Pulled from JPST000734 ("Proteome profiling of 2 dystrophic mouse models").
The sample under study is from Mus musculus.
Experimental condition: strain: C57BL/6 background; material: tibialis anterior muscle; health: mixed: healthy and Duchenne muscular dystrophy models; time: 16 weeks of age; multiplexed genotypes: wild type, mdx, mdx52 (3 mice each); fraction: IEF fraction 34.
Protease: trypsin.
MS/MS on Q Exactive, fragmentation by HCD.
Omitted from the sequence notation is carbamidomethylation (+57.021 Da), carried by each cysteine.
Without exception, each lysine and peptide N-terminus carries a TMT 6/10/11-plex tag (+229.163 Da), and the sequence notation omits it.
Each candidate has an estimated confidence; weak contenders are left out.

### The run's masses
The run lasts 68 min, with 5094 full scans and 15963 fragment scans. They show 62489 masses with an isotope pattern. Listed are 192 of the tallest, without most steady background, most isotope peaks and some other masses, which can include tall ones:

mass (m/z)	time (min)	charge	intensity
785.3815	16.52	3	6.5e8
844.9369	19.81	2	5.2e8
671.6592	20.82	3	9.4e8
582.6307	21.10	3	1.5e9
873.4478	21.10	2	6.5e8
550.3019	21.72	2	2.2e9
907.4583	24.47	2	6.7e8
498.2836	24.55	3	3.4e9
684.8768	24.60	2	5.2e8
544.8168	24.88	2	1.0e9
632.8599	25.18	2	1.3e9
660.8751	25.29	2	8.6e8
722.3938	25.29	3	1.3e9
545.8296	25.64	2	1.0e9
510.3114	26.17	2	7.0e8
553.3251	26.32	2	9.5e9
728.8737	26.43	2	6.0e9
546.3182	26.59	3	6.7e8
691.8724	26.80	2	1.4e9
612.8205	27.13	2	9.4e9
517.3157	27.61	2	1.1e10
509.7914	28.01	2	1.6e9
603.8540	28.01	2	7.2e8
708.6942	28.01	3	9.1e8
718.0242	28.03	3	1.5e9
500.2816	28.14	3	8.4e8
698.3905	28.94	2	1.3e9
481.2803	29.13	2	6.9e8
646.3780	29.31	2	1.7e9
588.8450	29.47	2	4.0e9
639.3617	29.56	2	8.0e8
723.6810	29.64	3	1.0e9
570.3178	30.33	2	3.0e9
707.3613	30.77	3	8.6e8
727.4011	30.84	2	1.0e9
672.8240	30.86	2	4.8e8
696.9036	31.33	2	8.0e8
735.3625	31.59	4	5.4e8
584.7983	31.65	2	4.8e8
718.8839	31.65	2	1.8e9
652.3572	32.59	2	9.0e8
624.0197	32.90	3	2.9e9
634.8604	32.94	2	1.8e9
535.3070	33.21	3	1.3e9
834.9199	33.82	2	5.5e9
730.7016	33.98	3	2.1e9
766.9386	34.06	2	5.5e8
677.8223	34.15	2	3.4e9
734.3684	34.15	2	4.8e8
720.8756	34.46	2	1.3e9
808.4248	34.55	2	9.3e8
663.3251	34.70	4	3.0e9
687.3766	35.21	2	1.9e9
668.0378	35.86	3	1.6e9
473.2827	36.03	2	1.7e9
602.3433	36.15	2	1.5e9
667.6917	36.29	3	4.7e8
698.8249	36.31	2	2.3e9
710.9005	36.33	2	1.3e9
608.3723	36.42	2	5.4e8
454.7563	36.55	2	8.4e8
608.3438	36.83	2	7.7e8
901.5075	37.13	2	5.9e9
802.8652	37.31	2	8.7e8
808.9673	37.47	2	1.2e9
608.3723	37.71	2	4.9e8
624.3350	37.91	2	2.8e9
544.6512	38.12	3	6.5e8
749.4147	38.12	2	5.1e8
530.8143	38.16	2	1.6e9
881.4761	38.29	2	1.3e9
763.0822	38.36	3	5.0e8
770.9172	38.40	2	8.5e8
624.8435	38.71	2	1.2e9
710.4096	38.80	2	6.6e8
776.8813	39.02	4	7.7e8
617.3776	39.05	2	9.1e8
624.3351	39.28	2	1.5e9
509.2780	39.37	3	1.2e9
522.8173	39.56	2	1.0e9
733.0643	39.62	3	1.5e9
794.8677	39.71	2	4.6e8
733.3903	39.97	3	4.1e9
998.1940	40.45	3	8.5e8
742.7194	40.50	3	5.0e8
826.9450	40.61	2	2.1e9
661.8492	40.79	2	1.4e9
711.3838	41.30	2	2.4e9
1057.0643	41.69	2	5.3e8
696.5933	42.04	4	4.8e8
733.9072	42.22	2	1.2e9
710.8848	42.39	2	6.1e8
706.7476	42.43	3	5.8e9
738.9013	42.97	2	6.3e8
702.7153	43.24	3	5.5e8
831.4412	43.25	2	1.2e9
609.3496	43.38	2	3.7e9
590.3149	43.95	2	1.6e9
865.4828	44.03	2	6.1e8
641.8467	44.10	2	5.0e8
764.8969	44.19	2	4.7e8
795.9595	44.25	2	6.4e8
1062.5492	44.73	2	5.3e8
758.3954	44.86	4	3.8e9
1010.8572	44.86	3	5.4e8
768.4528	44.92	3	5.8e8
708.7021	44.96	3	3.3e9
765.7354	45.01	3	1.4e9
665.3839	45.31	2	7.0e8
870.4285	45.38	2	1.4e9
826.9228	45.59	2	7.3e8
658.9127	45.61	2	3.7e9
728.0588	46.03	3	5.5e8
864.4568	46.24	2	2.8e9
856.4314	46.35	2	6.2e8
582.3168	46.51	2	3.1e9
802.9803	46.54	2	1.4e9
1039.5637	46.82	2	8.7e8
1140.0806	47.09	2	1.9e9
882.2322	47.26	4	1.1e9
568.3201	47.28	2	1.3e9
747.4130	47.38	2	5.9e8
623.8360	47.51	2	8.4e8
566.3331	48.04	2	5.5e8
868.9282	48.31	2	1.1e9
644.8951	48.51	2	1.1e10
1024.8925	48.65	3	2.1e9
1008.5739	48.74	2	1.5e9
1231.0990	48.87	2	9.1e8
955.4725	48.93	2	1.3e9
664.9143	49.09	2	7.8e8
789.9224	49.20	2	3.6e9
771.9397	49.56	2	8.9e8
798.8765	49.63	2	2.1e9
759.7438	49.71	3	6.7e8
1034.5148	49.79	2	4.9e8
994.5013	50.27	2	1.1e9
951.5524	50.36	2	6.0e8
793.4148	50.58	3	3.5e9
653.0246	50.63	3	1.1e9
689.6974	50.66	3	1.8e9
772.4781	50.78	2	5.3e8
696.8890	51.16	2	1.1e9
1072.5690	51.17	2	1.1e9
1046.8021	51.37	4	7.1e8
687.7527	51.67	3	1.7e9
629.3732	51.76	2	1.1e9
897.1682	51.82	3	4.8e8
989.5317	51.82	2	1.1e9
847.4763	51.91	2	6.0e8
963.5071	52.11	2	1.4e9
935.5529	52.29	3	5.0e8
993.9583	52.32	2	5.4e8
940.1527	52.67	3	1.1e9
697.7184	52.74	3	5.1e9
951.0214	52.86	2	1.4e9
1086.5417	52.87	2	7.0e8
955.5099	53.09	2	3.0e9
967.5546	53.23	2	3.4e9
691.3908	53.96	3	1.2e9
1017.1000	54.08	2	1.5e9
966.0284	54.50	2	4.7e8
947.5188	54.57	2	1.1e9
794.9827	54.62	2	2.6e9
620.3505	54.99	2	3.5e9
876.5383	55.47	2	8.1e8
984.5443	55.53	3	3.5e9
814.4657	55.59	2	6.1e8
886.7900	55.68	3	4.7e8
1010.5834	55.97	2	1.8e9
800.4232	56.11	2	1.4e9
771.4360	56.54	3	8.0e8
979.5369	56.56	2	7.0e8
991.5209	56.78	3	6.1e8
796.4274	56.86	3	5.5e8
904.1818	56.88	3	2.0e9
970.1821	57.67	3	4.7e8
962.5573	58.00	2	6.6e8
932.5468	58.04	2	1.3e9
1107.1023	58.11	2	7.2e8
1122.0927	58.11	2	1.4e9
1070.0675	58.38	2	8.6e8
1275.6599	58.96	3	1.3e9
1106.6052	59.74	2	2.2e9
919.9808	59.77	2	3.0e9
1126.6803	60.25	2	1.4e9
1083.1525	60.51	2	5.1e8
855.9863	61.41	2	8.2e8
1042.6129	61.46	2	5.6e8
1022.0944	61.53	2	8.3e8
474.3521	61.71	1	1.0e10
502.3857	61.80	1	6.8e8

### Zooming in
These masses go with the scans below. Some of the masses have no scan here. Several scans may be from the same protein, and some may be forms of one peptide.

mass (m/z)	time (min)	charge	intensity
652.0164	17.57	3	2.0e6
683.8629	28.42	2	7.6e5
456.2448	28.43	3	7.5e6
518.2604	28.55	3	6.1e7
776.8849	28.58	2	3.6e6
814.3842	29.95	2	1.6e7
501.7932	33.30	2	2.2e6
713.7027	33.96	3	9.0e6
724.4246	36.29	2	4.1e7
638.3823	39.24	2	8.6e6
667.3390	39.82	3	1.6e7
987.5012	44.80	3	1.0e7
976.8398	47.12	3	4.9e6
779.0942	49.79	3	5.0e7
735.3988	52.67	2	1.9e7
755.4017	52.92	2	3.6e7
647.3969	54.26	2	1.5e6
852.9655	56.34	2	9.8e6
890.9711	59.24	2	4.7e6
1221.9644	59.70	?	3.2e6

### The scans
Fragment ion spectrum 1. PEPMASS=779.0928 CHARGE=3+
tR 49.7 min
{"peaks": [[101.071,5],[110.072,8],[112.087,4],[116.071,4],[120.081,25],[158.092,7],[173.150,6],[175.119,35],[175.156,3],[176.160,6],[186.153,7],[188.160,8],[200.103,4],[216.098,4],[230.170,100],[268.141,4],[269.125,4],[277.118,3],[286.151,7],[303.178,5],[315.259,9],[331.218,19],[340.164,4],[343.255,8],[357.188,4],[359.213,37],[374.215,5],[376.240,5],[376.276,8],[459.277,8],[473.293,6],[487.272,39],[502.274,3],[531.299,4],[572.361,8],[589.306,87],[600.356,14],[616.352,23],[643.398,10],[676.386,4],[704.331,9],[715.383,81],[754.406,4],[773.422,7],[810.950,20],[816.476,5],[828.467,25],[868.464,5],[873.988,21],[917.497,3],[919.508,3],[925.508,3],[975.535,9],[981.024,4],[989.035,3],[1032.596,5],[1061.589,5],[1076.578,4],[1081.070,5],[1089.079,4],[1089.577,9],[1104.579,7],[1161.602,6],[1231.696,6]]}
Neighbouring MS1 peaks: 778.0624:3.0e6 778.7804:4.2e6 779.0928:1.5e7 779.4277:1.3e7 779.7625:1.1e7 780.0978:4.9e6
Marked peaks:
- 175.12: y_1 +R
- 303.18: y_2 +Q
- 374.22: y_3 +A
- 502.27: y_4 +Q
- 589.31: y_5 +S
- 704.33: y_6 +D
- 1061.59: y_7 +K
- 531.30: y_7^2+
- 1231.70: y_9 +GI
- 616.35: y_9^2+
- 754.41: y_11^2+ +FE
- 810.95: y_12^2+ +I
- 868.46: y_13^2+ +D
- 989.04: y_15^2+ +QI
- 359.21: b_1 +E
- 487.27: b_2 +Q
- 600.36: b_3 +I
- 715.38: b_4 +D
- 828.47: b_5 +I
- 975.54: b_6 +F
- 1104.58: b_7 +E
- 1161.60: b_8 +G
- 816.48: b_10^2+ +IK
- 873.99: b_11^2+ +D
- 917.50: b_12^2+ +S
- 158.09: y_1-NH3
- 286.15: y_2-NH3
- 357.19: y_3-NH3
- 331.22: a_1
- 459.28: a_2
- 572.36: a_3
- 1076.58: a_7
- 773.42: precursor-NH3^3+
- 200.10: QA internal
- 216.10: SQ internal
- 277.12: FE internal
- 473.29: KD internal
- 643.40: GIKD internal
- 101.07: Imm-Q
- 112.09: Imm-R-NH3
- 120.08: Imm-F
- 230.17: tag ion
Proposed peptide: EQIDIFEGIKDSQAQR, firm, 99%
Protein: Succinate--CoA ligase [GDP-forming] subunit beta, mitochondrial (Suclg2, Q9Z2I8)

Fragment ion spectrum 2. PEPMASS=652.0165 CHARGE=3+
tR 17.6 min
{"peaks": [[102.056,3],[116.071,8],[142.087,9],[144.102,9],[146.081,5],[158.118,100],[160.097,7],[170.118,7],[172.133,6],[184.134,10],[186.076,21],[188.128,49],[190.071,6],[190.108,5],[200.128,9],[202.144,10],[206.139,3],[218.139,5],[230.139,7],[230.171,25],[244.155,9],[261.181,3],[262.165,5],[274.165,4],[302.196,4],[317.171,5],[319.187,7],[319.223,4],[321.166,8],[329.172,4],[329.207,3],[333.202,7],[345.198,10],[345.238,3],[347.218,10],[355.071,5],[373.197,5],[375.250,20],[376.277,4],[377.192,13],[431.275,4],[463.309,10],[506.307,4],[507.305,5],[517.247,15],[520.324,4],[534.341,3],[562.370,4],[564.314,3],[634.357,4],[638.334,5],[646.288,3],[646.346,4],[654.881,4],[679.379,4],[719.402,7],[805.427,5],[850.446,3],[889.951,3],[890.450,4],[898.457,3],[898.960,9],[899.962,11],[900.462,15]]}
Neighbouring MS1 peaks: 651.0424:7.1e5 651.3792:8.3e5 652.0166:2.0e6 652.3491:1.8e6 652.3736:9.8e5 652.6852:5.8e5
Marked peaks:
- 376.28: y_1 +K
- 463.31: y_2 +S
- 679.38: y_4 +SE
- 850.45: y_6 +GN
- 654.88: y_8^2+ +KT
- 719.40: y_9^2+ +E
- 805.43: y_11^2+ +GD
- 345.20: b_1 +D
- 517.25: b_3 +GD
- 646.29: b_4 +E
- 638.33: b_8^2+
- 646.35: precursor-NH3^3+
- 102.06: Imm-E
- 230.17: tag ion
Proposed peptide: DGDEKTGNSESK, good, 85%
Protein: Microtubule-associated protein 4 (Map4, P27546)

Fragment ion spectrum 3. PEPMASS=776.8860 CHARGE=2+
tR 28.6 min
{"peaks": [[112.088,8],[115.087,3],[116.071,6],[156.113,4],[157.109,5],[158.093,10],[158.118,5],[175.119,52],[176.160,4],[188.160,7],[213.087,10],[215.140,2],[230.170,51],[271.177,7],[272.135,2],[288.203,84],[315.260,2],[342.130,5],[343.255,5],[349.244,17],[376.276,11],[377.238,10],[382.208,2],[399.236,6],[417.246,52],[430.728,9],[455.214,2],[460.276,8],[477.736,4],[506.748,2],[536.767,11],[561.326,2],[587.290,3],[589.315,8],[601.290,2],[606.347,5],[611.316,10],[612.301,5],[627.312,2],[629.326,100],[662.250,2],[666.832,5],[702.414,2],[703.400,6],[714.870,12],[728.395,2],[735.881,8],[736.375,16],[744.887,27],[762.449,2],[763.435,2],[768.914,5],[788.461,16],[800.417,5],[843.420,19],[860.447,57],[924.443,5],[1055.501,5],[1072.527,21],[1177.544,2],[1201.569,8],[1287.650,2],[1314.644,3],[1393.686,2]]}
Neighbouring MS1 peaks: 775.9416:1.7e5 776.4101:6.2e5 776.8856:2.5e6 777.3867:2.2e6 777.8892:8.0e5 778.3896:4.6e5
Marked peaks:
- 175.12: y_1 +R
- 288.20: y_2 +L
- 417.25: y_3 +E
- 629.33: y_5 +PD
- 377.24: b_1 +F
- 924.44: b_5
- 157.11: y_1-H2O
- 158.09: y_1-NH3
- 271.18: y_2-NH3
- 399.24: y_3-H2O
- 611.32: y_5-H2O
- 612.30: y_5-NH3
- 460.28: b_2-CH4SO
- 589.32: b_3-CH4SO
- 860.45: b_5-CH4SO
- 1072.53: b_7-CH4SO
- 1201.57: b_8-CH4SO
- 349.24: a_1
- 744.89: precursor-CH4SO^2+
- 213.09: DP internal
- 272.14: RD internal
- 342.13: PDE internal
- 455.21: PDEL internal
- 112.09: Imm-R-NH3
- 230.17: tag ion
Proposed peptide: FM(ox)ERDPDELR, firm, 98%
Protein: Ubiquitin carboxyl-terminal hydrolase isozyme L3 (Uchl3, Q9JKB1) (or a close relative)

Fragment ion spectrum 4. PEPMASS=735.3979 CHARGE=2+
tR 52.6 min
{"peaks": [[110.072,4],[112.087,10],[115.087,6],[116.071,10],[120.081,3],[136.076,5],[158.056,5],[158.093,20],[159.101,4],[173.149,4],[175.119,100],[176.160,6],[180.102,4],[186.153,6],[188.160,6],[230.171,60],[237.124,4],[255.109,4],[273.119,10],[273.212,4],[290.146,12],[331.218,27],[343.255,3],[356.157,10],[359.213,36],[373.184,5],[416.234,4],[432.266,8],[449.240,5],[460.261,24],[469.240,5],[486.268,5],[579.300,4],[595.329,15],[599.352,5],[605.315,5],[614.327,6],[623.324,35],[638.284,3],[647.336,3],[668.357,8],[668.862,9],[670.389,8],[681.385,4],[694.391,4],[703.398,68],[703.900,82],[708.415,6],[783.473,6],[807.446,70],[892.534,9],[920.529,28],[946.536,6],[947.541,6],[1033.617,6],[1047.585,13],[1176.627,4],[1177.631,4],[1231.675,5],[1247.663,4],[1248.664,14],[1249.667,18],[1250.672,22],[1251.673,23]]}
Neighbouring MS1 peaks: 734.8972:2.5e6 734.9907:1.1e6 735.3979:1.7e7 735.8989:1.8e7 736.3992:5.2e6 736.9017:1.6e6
Marked peaks:
- 175.12: y_1 +R
- 290.15: y_2 +D
- 359.21: b_1 +E
- 460.26: b_2 +T
- 623.32: b_3 +Y
- 807.45: b_5 +LA
- 920.53: b_6 +I
- 1033.62: b_7 +L
- 158.09: y_1-NH3
- 273.12: y_2-NH3
- 373.18: y_3-CH4SO
- 486.27: y_4-CH4SO
- 599.35: y_5-CH4SO
- 670.39: y_6-CH4SO
- 783.47: y_7-CH4SO
- 946.54: y_8-CH4SO
- 1047.59: y_9-CH4SO
- 605.32: b_3-H2O
- 1231.68: b_9-CH4SO
- 331.22: a_1
- 432.27: a_2
- 595.33: a_3
- 892.53: a_6
- 703.40: precursor-CH4SO^2+
- 449.24: TYLA internal
- 112.09: Imm-R-NH3
- 136.08: Imm-Y
- 230.17: tag ion
- 703.90: precursor-CH4SO^2+ iso1
- 947.54: y_8-CH4SO iso1
Proposed peptide: ETYLAILM(ox)DR, firm, 99%
Protein: Succinate--CoA ligase [GDP-forming] subunit beta, mitochondrial (Suclg2, Q9Z2I8)

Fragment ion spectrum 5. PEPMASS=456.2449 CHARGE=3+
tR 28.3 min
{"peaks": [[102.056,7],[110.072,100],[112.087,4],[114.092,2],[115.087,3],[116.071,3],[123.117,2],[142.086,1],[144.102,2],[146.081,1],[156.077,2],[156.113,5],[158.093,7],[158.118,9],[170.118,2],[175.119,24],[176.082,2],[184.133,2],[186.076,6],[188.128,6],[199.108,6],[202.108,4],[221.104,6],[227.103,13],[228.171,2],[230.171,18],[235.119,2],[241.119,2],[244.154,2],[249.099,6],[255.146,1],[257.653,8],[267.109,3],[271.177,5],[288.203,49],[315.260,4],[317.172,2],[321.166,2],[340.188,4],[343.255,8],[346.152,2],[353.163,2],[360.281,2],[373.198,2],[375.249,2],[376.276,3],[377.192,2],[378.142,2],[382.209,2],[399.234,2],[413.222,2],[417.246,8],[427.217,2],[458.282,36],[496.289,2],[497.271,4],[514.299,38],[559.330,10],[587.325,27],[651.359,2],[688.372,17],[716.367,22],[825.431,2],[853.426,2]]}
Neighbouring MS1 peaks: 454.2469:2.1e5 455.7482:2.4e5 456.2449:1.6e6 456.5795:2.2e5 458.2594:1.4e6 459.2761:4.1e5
Marked peaks:
- 175.12: y_1 +R
- 288.20: y_2 +L
- 417.25: y_3 +E
- 514.30: y_4 +P
- 257.65: y_4^2+
- 651.36: y_5 +H
- 343.26: b_1 +L
- 458.28: b_2 +D
- 587.33: b_3 +E
- 716.37: b_4 +E
- 853.43: b_5 +H
- 427.22: b_5^2+
- 158.09: y_1-NH3
- 271.18: y_2-NH3
- 399.23: y_3-H2O
- 496.29: y_4-H2O
- 497.27: y_4-NH3
- 315.26: a_1
- 559.33: a_3
- 688.37: a_4
- 825.43: a_5
- 199.11: PE-CO internal
- 227.10: PE internal
- 235.12: HP internal
- 249.10: EH-H2O internal
- 267.11: EH internal
- 340.19: PEL internal
- 102.06: Imm-E
- 110.07: Imm-H
- 112.09: Imm-R-NH3
- 230.17: tag ion
Proposed peptide: LDEEHPELR, firm, 99%
Protein: Secernin-1 (Scrn1, Q9CZC8)

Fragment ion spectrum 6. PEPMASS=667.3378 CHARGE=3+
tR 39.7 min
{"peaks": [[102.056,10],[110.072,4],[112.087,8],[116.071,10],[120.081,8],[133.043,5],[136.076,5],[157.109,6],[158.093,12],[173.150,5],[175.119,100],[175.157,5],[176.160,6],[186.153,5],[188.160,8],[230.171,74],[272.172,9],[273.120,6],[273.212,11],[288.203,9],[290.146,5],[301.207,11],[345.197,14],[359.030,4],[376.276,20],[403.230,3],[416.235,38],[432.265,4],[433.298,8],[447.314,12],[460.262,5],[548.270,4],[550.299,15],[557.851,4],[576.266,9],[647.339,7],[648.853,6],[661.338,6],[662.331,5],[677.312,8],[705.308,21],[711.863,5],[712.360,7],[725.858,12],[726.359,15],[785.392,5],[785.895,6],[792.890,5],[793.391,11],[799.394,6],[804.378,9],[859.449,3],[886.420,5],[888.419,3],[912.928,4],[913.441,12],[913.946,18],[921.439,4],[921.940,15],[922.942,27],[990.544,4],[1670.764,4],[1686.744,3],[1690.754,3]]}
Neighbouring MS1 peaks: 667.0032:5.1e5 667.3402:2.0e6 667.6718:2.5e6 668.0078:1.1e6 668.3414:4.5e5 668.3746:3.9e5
Marked peaks:
- 175.12: y_1 +R
- 290.15: y_2 +D
- 403.23: y_3 +L
- 550.30: y_4 +F
- 792.89: y_10^2+
- 301.21: b_1 +A
- 416.24: b_2 +D
- 576.27: b_3 +C
- 705.31: b_4 +E
- 804.38: b_5 +V
- 661.34: b_7^2+ +CK
- 725.86: b_8^2+ +E
- 799.39: b_9^2+ +F
- 913.44: b_11^2+ +LD
- 157.11: y_1-H2O
- 158.09: y_1-NH3
- 273.12: y_2-NH3
- 273.21: a_1
- 548.27: a_3
- 677.31: a_4
- 647.34: CKE internal
- 102.06: Imm-E
- 112.09: Imm-R-NH3
- 120.08: Imm-F
- 133.04: Imm-C(cam)
- 230.17: tag ion
- 726.36: b_8^2+ iso1
- 913.95: b_11^2+ iso1
Proposed peptide: ADCEVCKEFLDR, firm, 99%
Protein: Cerebral dopamine neurotrophic factor (Cdnf, Q8CC36)

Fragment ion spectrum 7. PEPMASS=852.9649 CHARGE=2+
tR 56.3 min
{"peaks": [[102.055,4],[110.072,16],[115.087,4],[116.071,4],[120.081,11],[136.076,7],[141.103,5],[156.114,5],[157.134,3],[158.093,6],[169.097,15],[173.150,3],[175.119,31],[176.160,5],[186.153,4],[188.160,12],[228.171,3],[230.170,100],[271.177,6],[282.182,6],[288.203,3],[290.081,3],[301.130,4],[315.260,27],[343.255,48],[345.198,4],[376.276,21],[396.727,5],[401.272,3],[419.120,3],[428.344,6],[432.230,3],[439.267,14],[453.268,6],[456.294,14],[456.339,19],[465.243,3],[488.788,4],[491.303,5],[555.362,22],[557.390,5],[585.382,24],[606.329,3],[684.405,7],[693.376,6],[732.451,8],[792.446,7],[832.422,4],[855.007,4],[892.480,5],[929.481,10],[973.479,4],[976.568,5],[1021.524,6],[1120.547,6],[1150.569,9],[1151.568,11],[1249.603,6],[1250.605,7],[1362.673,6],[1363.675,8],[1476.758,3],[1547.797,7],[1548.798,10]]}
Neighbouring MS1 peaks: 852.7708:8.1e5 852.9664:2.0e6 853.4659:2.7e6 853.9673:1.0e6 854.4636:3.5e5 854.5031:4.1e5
Marked peaks:
- 175.12: y_1 +R
- 288.20: y_2 +L
- 456.29: y_4 +PA
- 555.36: y_5 +V
- 684.41: y_6 +E
- 973.48: y_8 +CE
- 1120.55: y_9 +F
- 1362.67: y_11 +IE
- 343.26: b_1 +L
- 456.34: b_2 +I
- 585.38: b_3 +E
- 732.45: b_4 +F
- 892.48: b_5 +C
- 1021.52: b_6 +E
- 1150.57: b_7 +E
- 158.09: y_1-NH3
- 271.18: y_2-NH3
- 439.27: y_4-NH3
- 315.26: a_1
- 428.34: a_2
- 557.39: a_3
- 141.10: PA-CO internal
- 169.10: PA internal
- 282.18: PAL internal
- 290.08: CE internal
- 419.12: CEE internal
- 102.06: Imm-E
- 120.08: Imm-F
- 230.17: tag ion
- 1151.57: b_7 iso1
- 1363.68: y_11 iso1
Proposed peptide: LIEFCEEVPALR, firm, 99%
Protein: Interferon-activable protein 211 (Ifi211, P0DOV1)

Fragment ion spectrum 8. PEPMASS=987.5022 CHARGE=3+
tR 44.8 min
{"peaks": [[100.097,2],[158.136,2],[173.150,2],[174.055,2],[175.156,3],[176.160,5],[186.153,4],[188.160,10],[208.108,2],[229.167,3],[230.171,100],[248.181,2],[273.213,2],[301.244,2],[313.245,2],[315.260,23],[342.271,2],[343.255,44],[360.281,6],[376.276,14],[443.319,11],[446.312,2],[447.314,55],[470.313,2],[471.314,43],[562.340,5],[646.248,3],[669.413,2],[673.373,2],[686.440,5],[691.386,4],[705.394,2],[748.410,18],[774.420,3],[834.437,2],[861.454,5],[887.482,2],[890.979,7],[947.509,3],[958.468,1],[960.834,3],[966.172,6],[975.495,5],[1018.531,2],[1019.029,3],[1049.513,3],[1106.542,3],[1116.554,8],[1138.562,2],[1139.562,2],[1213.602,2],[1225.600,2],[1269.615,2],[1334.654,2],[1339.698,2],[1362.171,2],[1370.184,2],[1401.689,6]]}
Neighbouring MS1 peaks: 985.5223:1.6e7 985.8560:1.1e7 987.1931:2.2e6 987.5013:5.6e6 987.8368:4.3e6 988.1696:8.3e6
Marked peaks:
- 376.28: y_1 +K
- 447.31: y_2 +A
- 562.34: y_3 +D
- 691.39: y_4 +E
- 343.26: b_1 +L
- 471.31: b_2 +Q
- 669.41: b_4 +PT
- 887.48: b_5 +W(diox)
- 1116.55: b_7 +ND
- 1401.69: b_10 +LGD
- 1018.53: b_13^2+ +KYN
- 673.37: y_4-H2O
- 774.42: y_5-CH4SO
- 861.45: y_6-CH4SO
- 975.50: y_7-CH4SO
- 1138.56: y_8-CH4SO
- 315.26: a_1
- 443.32: a_2
- 966.17: precursor-CH4SO^3+
- 646.25: PTW(diox)ND internal
- 230.17: tag ion
- 1019.03: b_13^2+ iso1
- 1139.56: y_8-CH4SO iso1
Proposed peptide: LQPTW(diox)NDLGDKYNSM(ox)EDAK, good, 90%
Protein: Thioredoxin domain-containing protein 5 (Txndc5, Q91W90)

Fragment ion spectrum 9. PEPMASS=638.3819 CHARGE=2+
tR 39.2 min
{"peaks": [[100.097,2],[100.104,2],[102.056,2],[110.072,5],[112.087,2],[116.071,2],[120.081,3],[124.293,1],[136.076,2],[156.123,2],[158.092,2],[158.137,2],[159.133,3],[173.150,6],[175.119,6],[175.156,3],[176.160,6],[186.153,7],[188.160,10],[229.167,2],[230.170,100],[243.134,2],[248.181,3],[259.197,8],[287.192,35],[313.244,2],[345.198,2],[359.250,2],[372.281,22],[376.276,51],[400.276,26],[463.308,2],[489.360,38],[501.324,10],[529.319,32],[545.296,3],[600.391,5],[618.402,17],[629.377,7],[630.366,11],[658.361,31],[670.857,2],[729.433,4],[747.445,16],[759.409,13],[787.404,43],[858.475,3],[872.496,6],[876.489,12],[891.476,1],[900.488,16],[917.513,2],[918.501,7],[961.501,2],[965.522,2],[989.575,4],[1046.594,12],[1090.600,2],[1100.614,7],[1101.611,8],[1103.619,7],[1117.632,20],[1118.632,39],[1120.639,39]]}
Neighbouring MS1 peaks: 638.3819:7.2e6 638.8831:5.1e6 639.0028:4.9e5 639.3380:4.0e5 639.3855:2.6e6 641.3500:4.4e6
Marked peaks:
- 376.28: y_1 +K
- 489.36: y_2 +L
- 618.40: y_3 +E
- 747.45: y_4 +E
- 876.49: y_5 +E
- 989.58: y_6 +L
- 287.19: b_1 +G
- 400.28: b_2 +L
- 529.32: b_3 +E
- 658.36: b_4 +E
- 787.40: b_5 +E
- 900.49: b_6 +L
- 359.25: y_1-NH3
- 600.39: y_3-H2O
- 729.43: y_4-H2O
- 858.48: y_5-H2O
- 259.20: a_1
- 372.28: a_2
- 501.32: a_3
- 630.37: a_4
- 759.41: a_5
- 872.50: a_6
- 629.38: precursor-H2O^2+
- 243.13: LE internal
- 102.06: Imm-E
- 230.17: tag ion
Proposed peptide: GLEEELK, tentative, 50%; GIEEELK, tentative, 50%
Protein: Complement C4-A (C4a, A0AAQ4VMX2) (or a close relative)

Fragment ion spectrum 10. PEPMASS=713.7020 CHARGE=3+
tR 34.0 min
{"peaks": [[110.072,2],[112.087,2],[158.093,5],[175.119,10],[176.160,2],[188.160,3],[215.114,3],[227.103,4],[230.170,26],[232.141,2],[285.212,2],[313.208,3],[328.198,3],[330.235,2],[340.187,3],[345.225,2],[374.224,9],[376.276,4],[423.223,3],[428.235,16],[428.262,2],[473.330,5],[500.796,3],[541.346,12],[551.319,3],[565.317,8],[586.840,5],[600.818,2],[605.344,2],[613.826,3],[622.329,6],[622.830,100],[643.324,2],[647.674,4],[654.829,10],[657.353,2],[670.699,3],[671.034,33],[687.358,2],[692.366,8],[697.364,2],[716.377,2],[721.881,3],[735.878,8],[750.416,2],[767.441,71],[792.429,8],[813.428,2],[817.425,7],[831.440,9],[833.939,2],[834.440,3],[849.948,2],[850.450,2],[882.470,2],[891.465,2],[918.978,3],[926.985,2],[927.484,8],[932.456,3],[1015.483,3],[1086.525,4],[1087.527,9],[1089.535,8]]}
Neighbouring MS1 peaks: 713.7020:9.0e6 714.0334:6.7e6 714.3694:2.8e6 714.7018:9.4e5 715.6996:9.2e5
Marked peaks:
- 175.12: y_1 +R
- 232.14: y_2 +G
- 345.23: y_3 +L
- 605.34: y_5 +LM(ox)
- 831.44: y_7 +PE
- 654.83: b_7^2+
- 158.09: y_1-NH3
- 215.11: y_2-NH3
- 328.20: y_3-NH3
- 428.26: y_4-CH4SO
- 541.35: y_5-CH4SO
- 716.38: y_6-H2O
- 767.44: y_7-CH4SO
- 813.43: y_7-H2O
- 882.47: y_8-CH4SO
- 428.24: b_2-CH4SO
- 643.32: b_4-CH4SO
- 692.37: precursor-CH4SO^3+
- 112.09: Imm-R-NH3
- 230.17: tag ion
Proposed peptide: M(ox)DTNKEDPELM(ox)LGR, good, 90%
Protein: Serine/threonine-protein kinase mTOR (Mtor, Q9JLN9)

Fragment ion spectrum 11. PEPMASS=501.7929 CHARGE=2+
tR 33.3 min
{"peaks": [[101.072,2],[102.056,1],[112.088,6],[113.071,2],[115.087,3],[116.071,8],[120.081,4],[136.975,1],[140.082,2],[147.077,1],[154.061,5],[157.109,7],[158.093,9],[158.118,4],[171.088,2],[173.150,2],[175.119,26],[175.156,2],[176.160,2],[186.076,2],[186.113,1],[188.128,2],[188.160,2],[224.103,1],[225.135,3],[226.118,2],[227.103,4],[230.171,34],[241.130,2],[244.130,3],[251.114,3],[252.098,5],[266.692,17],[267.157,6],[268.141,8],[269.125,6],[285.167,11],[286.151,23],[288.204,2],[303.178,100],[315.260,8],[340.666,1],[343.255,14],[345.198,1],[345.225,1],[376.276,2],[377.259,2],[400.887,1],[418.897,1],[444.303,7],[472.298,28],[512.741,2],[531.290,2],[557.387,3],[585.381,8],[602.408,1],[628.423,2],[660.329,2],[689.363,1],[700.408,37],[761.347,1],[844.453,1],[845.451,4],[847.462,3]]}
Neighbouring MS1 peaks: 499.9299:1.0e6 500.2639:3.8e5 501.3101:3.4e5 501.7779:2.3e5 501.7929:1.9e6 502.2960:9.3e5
Marked peaks:
- 175.12: y_1 +R
- 303.18: y_3 +AG
- 531.29: y_5 +LD
- 660.33: y_6 +E
- 343.26: b_1 +L
- 472.30: b_2 +E
- 585.38: b_3 +L
- 700.41: b_4 +D
- 157.11: y_1-H2O
- 158.09: y_1-NH3
- 285.17: y_3-H2O
- 286.15: y_3-NH3
- 315.26: a_1
- 444.30: a_2
- 557.39: a_3
- 102.06: Imm-E
- 112.09: Imm-R-NH3
- 230.17: tag ion
Proposed peptide: LELDAGR, good, 95%
Protein: Neurexin-1 (Nrxn1, Q9CS84)

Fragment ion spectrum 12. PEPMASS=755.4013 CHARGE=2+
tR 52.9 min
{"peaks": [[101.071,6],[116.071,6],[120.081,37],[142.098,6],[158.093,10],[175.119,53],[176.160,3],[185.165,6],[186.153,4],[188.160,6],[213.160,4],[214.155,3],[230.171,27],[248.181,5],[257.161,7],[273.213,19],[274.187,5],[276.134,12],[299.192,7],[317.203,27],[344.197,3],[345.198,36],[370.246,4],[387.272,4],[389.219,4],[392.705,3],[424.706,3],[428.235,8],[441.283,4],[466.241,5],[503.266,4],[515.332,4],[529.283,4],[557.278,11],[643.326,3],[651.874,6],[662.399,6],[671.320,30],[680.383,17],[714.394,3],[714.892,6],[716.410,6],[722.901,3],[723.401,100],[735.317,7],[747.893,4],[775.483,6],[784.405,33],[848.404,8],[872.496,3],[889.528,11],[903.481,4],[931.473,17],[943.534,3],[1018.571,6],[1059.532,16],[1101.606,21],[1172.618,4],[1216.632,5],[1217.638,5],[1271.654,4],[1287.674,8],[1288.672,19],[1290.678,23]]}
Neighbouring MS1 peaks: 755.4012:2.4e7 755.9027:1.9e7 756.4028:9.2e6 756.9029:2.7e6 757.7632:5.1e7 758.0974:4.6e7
Marked peaks:
- 175.12: y_1 +R
- 274.19: y_2 +V
- 387.27: y_3 +L
- 515.33: y_4 +Q
- 662.40: y_5 +F
- 775.48: y_6 +L
- 889.53: y_7 +N
- 1018.57: y_8 +E
- 345.20: b_1 +D
- 735.32: b_4 +M(ox)EN
- 848.40: b_5 +L
- 158.09: y_1-NH3
- 257.16: y_2-NH3
- 370.25: y_3-NH3
- 872.50: y_7-NH3
- 1101.61: y_9-CH4SO
- 428.24: b_2-CH4SO
- 557.28: b_3-CH4SO
- 671.32: b_4-CH4SO
- 784.41: b_5-CH4SO
- 931.47: b_6-CH4SO
- 1059.53: b_7-CH4SO
- 1172.62: b_8-CH4SO
- 317.20: a_1
- 723.40: precursor-CH4SO^2+
- 389.22: LFQ internal
- 101.07: Imm-Q
- 120.08: Imm-F
- 230.17: tag ion
Proposed peptide: DM(ox)ENLFQLVR, firm, 99%
Protein: ATP-dependent (S)-NAD(P)H-hydrate dehydratase (Naxd, Q9CZ42)

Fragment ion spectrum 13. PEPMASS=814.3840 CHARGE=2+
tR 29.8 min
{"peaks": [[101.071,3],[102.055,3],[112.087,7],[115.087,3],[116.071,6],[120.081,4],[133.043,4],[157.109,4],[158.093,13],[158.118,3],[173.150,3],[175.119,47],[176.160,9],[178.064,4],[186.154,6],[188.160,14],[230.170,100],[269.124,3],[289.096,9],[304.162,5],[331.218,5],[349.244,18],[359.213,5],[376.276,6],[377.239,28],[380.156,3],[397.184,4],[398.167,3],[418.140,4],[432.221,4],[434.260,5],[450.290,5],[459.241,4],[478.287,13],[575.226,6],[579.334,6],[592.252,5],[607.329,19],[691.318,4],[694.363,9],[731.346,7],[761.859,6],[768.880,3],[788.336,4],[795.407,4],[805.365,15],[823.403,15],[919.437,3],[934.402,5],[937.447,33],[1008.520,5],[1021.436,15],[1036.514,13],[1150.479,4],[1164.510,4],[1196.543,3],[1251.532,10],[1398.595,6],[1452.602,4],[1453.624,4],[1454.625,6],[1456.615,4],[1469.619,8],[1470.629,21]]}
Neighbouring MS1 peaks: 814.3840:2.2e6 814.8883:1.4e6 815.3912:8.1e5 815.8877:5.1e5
Marked peaks:
- 175.12: y_1 +R
- 304.16: y_2 +E
- 432.22: y_3 +Q
- 592.25: y_4 +C
- 691.32: y_5 +V
- 805.37: y_6 +N
- 934.40: y_7 +E
- 1021.44: y_8 +S
- 1150.48: y_9 +E
- 1251.53: y_10 +T
- 377.24: b_1 +F
- 478.29: b_2 +T
- 607.33: b_3 +E
- 694.36: b_4 +S
- 823.40: b_5 +E
- 937.45: b_6 +N
- 1036.51: b_7 +V
- 1196.54: b_8 +C
- 157.11: y_1-H2O
- 158.09: y_1-NH3
- 575.23: y_4-NH3
- 788.34: y_6-NH3
- 919.44: b_6-H2O
- 349.24: a_1
- 450.29: a_2
- 579.33: a_3
- 795.41: a_5
- 1008.52: a_7
- 289.10: CQ internal
- 418.14: CQE internal
- 101.07: Imm-Q
- 102.06: Imm-E
- 112.09: Imm-R-NH3
- 120.08: Imm-F
- 133.04: Imm-C(cam)
- 230.17: tag ion
Proposed peptide: FTESENVCQER, firm, 99%
Protein: Afamin (Afm, O89020)

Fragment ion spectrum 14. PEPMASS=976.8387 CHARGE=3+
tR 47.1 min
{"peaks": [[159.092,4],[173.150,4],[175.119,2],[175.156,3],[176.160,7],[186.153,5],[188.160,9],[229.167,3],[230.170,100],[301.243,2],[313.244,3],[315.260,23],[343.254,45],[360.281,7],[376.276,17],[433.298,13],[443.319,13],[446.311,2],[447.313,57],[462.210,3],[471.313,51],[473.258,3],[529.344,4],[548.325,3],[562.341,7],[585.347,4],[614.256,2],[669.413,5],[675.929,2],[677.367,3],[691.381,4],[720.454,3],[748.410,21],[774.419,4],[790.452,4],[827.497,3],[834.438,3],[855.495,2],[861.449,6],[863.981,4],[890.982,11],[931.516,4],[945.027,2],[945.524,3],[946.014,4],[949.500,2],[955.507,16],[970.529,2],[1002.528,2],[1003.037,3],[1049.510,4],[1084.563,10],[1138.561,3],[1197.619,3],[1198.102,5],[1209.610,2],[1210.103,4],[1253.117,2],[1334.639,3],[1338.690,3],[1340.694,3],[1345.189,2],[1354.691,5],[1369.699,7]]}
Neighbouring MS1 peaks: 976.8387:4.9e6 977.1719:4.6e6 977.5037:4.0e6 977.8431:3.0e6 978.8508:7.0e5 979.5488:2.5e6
Compared with scan 8, the neutral mass is about 31.99 Da lighter. Shared peaks include scan 8's b_1, b_2, b_4, y_1, y_2, y_3 and y_4. Moved by the same mass, divided by the ion's charge: scan 8's b_5 to 855.50, b_7 to 1084.56, b_10 to 1369.70, b_13^2+ to 1002.53.
Marked peaks:
- 376.28: y_1 +K
- 447.31: y_2 +A
- 562.34: y_3 +D
- 691.38: y_4 +E
- 343.25: b_1 +L
- 471.31: b_2 +Q
- 669.41: b_4 +PT
- 855.50: b_5 +W
- 1084.56: b_7 +ND
- 1369.70: b_10 +LGD
- 863.98: b_11^2+ +K
- 1002.53: b_13^2+ +YN
- 774.42: y_5-CH4SO
- 861.45: y_6-CH4SO
- 1138.56: y_8-CH4SO
- 315.26: a_1
- 443.32: a_2
- 827.50: a_5
- 955.51: precursor-CH4SO^3+
- 614.26: PTWND internal
- 159.09: Imm-W
- 230.17: tag ion
- 1003.04: b_13^2+ iso1
Proposed peptide: LQPTWNDLGDKYNSM(ox)EDAK, firm, 99%
Protein: Thioredoxin domain-containing protein 5 (Txndc5, Q91W90)

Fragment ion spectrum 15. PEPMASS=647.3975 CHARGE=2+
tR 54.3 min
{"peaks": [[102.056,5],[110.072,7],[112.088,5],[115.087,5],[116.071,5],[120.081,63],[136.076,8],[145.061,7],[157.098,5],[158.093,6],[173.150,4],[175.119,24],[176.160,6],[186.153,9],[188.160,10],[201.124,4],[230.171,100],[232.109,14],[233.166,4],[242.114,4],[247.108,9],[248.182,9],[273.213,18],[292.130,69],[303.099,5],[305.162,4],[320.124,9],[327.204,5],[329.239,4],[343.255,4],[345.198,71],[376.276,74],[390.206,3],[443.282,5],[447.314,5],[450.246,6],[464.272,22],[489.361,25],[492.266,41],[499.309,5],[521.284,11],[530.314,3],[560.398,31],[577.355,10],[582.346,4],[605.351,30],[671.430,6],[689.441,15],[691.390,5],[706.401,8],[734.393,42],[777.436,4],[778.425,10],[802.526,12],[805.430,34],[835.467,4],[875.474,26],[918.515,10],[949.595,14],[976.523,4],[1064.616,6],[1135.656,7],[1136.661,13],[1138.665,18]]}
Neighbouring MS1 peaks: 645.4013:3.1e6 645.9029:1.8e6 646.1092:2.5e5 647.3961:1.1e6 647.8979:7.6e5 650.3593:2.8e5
Marked peaks:
- 376.28: y_1 +K
- 489.36: y_2 +L
- 560.40: y_3 +A
- 689.44: y_4 +E
- 802.53: y_5 +L
- 949.60: y_6 +F
- 345.20: b_1 +D
- 492.27: b_2 +F
- 605.35: b_3 +L
- 734.39: b_4 +E
- 805.43: b_5 +A
- 918.52: b_6 +L
- 671.43: y_4-H2O
- 464.27: a_2
- 577.36: a_3
- 706.40: a_4
- 777.44: a_5
- 390.21: FLE internal
- 102.06: Imm-E
- 120.08: Imm-F
- 230.17: tag ion
Proposed peptide: DFLEALK, firm, 99%
Protein: Ankyrin repeat and SOCS box protein 4 (Asb4, Q9WV71)

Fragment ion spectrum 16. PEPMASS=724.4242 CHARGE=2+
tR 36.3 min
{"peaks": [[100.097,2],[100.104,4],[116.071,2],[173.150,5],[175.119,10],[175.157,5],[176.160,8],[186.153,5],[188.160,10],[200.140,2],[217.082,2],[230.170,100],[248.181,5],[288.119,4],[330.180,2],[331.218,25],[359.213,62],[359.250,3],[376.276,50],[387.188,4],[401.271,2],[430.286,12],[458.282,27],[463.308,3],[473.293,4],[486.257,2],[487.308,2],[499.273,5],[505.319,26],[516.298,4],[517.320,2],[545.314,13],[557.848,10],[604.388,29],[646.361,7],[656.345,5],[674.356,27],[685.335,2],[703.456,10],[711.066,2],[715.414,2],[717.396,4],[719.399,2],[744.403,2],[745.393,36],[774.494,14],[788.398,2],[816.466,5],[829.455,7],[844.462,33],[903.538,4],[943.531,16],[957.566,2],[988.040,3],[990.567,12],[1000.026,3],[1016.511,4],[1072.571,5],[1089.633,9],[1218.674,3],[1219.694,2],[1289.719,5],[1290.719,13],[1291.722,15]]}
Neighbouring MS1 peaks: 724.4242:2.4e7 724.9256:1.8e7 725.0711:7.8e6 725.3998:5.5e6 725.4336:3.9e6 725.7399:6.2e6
Marked peaks:
- 376.28: y_1 +K
- 505.32: y_2 +E
- 604.39: y_3 +V
- 703.46: y_4 +V
- 774.49: y_5 +A
- 903.54: y_6 +E
- 990.57: y_7 +S
- 1089.63: y_8 +V
- 359.21: b_1 +E
- 458.28: b_2 +V
- 545.31: b_3 +S
- 674.36: b_4 +E
- 745.39: b_5 +A
- 844.46: b_6 +V
- 943.53: b_7 +V
- 1072.57: b_8 +E
- 359.25: y_1-NH3
- 487.31: y_2-H2O
- 656.35: b_4-H2O
- 331.22: a_1
- 430.29: a_2
- 517.32: a_3
- 646.36: a_4
- 717.40: a_5
- 816.47: a_6
- 715.41: precursor-H2O^2+
- 217.08: SE internal
- 288.12: SEA internal
- 387.19: VSEA internal
- 230.17: tag ion
Proposed peptide: EVSEAVVEK, firm, 99%
Protein: Basement membrane-specific heparan sulfate proteoglycan core protein (Hspg2, Q05793)

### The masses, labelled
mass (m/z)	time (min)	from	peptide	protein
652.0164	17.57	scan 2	DGDEKTGNSESK	Map4
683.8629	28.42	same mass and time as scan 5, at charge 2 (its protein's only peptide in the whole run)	LDEEHPELR	Scrn1 (rests on one peptide)
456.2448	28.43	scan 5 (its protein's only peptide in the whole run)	LDEEHPELR	Scrn1 (rests on one peptide)
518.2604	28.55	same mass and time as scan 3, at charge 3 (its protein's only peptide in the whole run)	FM(ox)ERDPDELR	Uchl3 (or a close relative) (rests on one peptide)
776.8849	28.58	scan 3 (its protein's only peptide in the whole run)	FM(ox)ERDPDELR	Uchl3 (or a close relative) (rests on one peptide)
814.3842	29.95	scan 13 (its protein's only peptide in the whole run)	FTESENVCQER	Afm (rests on one peptide)
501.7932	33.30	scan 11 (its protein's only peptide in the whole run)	LELDAGR	Nrxn1 (rests on one peptide)
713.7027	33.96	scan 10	M(ox)DTNKEDPELM(ox)LGR	Mtor
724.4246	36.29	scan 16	EVSEAVVEK	Hspg2
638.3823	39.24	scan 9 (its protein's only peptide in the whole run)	GLEEELK (I or L uncertain)	C4a (or a close relative) (rests on one peptide)
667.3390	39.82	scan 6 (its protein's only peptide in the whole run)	ADCEVCKEFLDR	Cdnf (rests on one peptide)
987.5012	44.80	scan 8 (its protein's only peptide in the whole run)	LQPTW(diox)NDLGDKYNSM(ox)EDAK	Txndc5 (rests on one peptide)
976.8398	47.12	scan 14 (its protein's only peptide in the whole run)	LQPTWNDLGDKYNSM(ox)EDAK	Txndc5 (rests on one peptide)
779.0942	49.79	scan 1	EQIDIFEGIKDSQAQR	Suclg2
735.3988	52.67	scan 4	ETYLAILM(ox)DR	Suclg2
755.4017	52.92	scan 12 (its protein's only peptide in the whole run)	DM(ox)ENLFQLVR	Naxd (rests on one peptide)
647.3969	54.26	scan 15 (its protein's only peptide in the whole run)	DFLEALK	Asb4 (rests on one peptide)
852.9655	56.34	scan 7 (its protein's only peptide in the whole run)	LIEFCEEVPALR	Ifi211 (rests on one peptide)
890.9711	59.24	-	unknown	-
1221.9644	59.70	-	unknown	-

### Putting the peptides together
- Scans 1 and 4: 2 peptides of Succinate--CoA ligase [GDP-forming] subunit beta, mitochondrial (Suclg2, Q9Z2I8). These scans cover residues 152-161 and 192-207 of its 433 residues.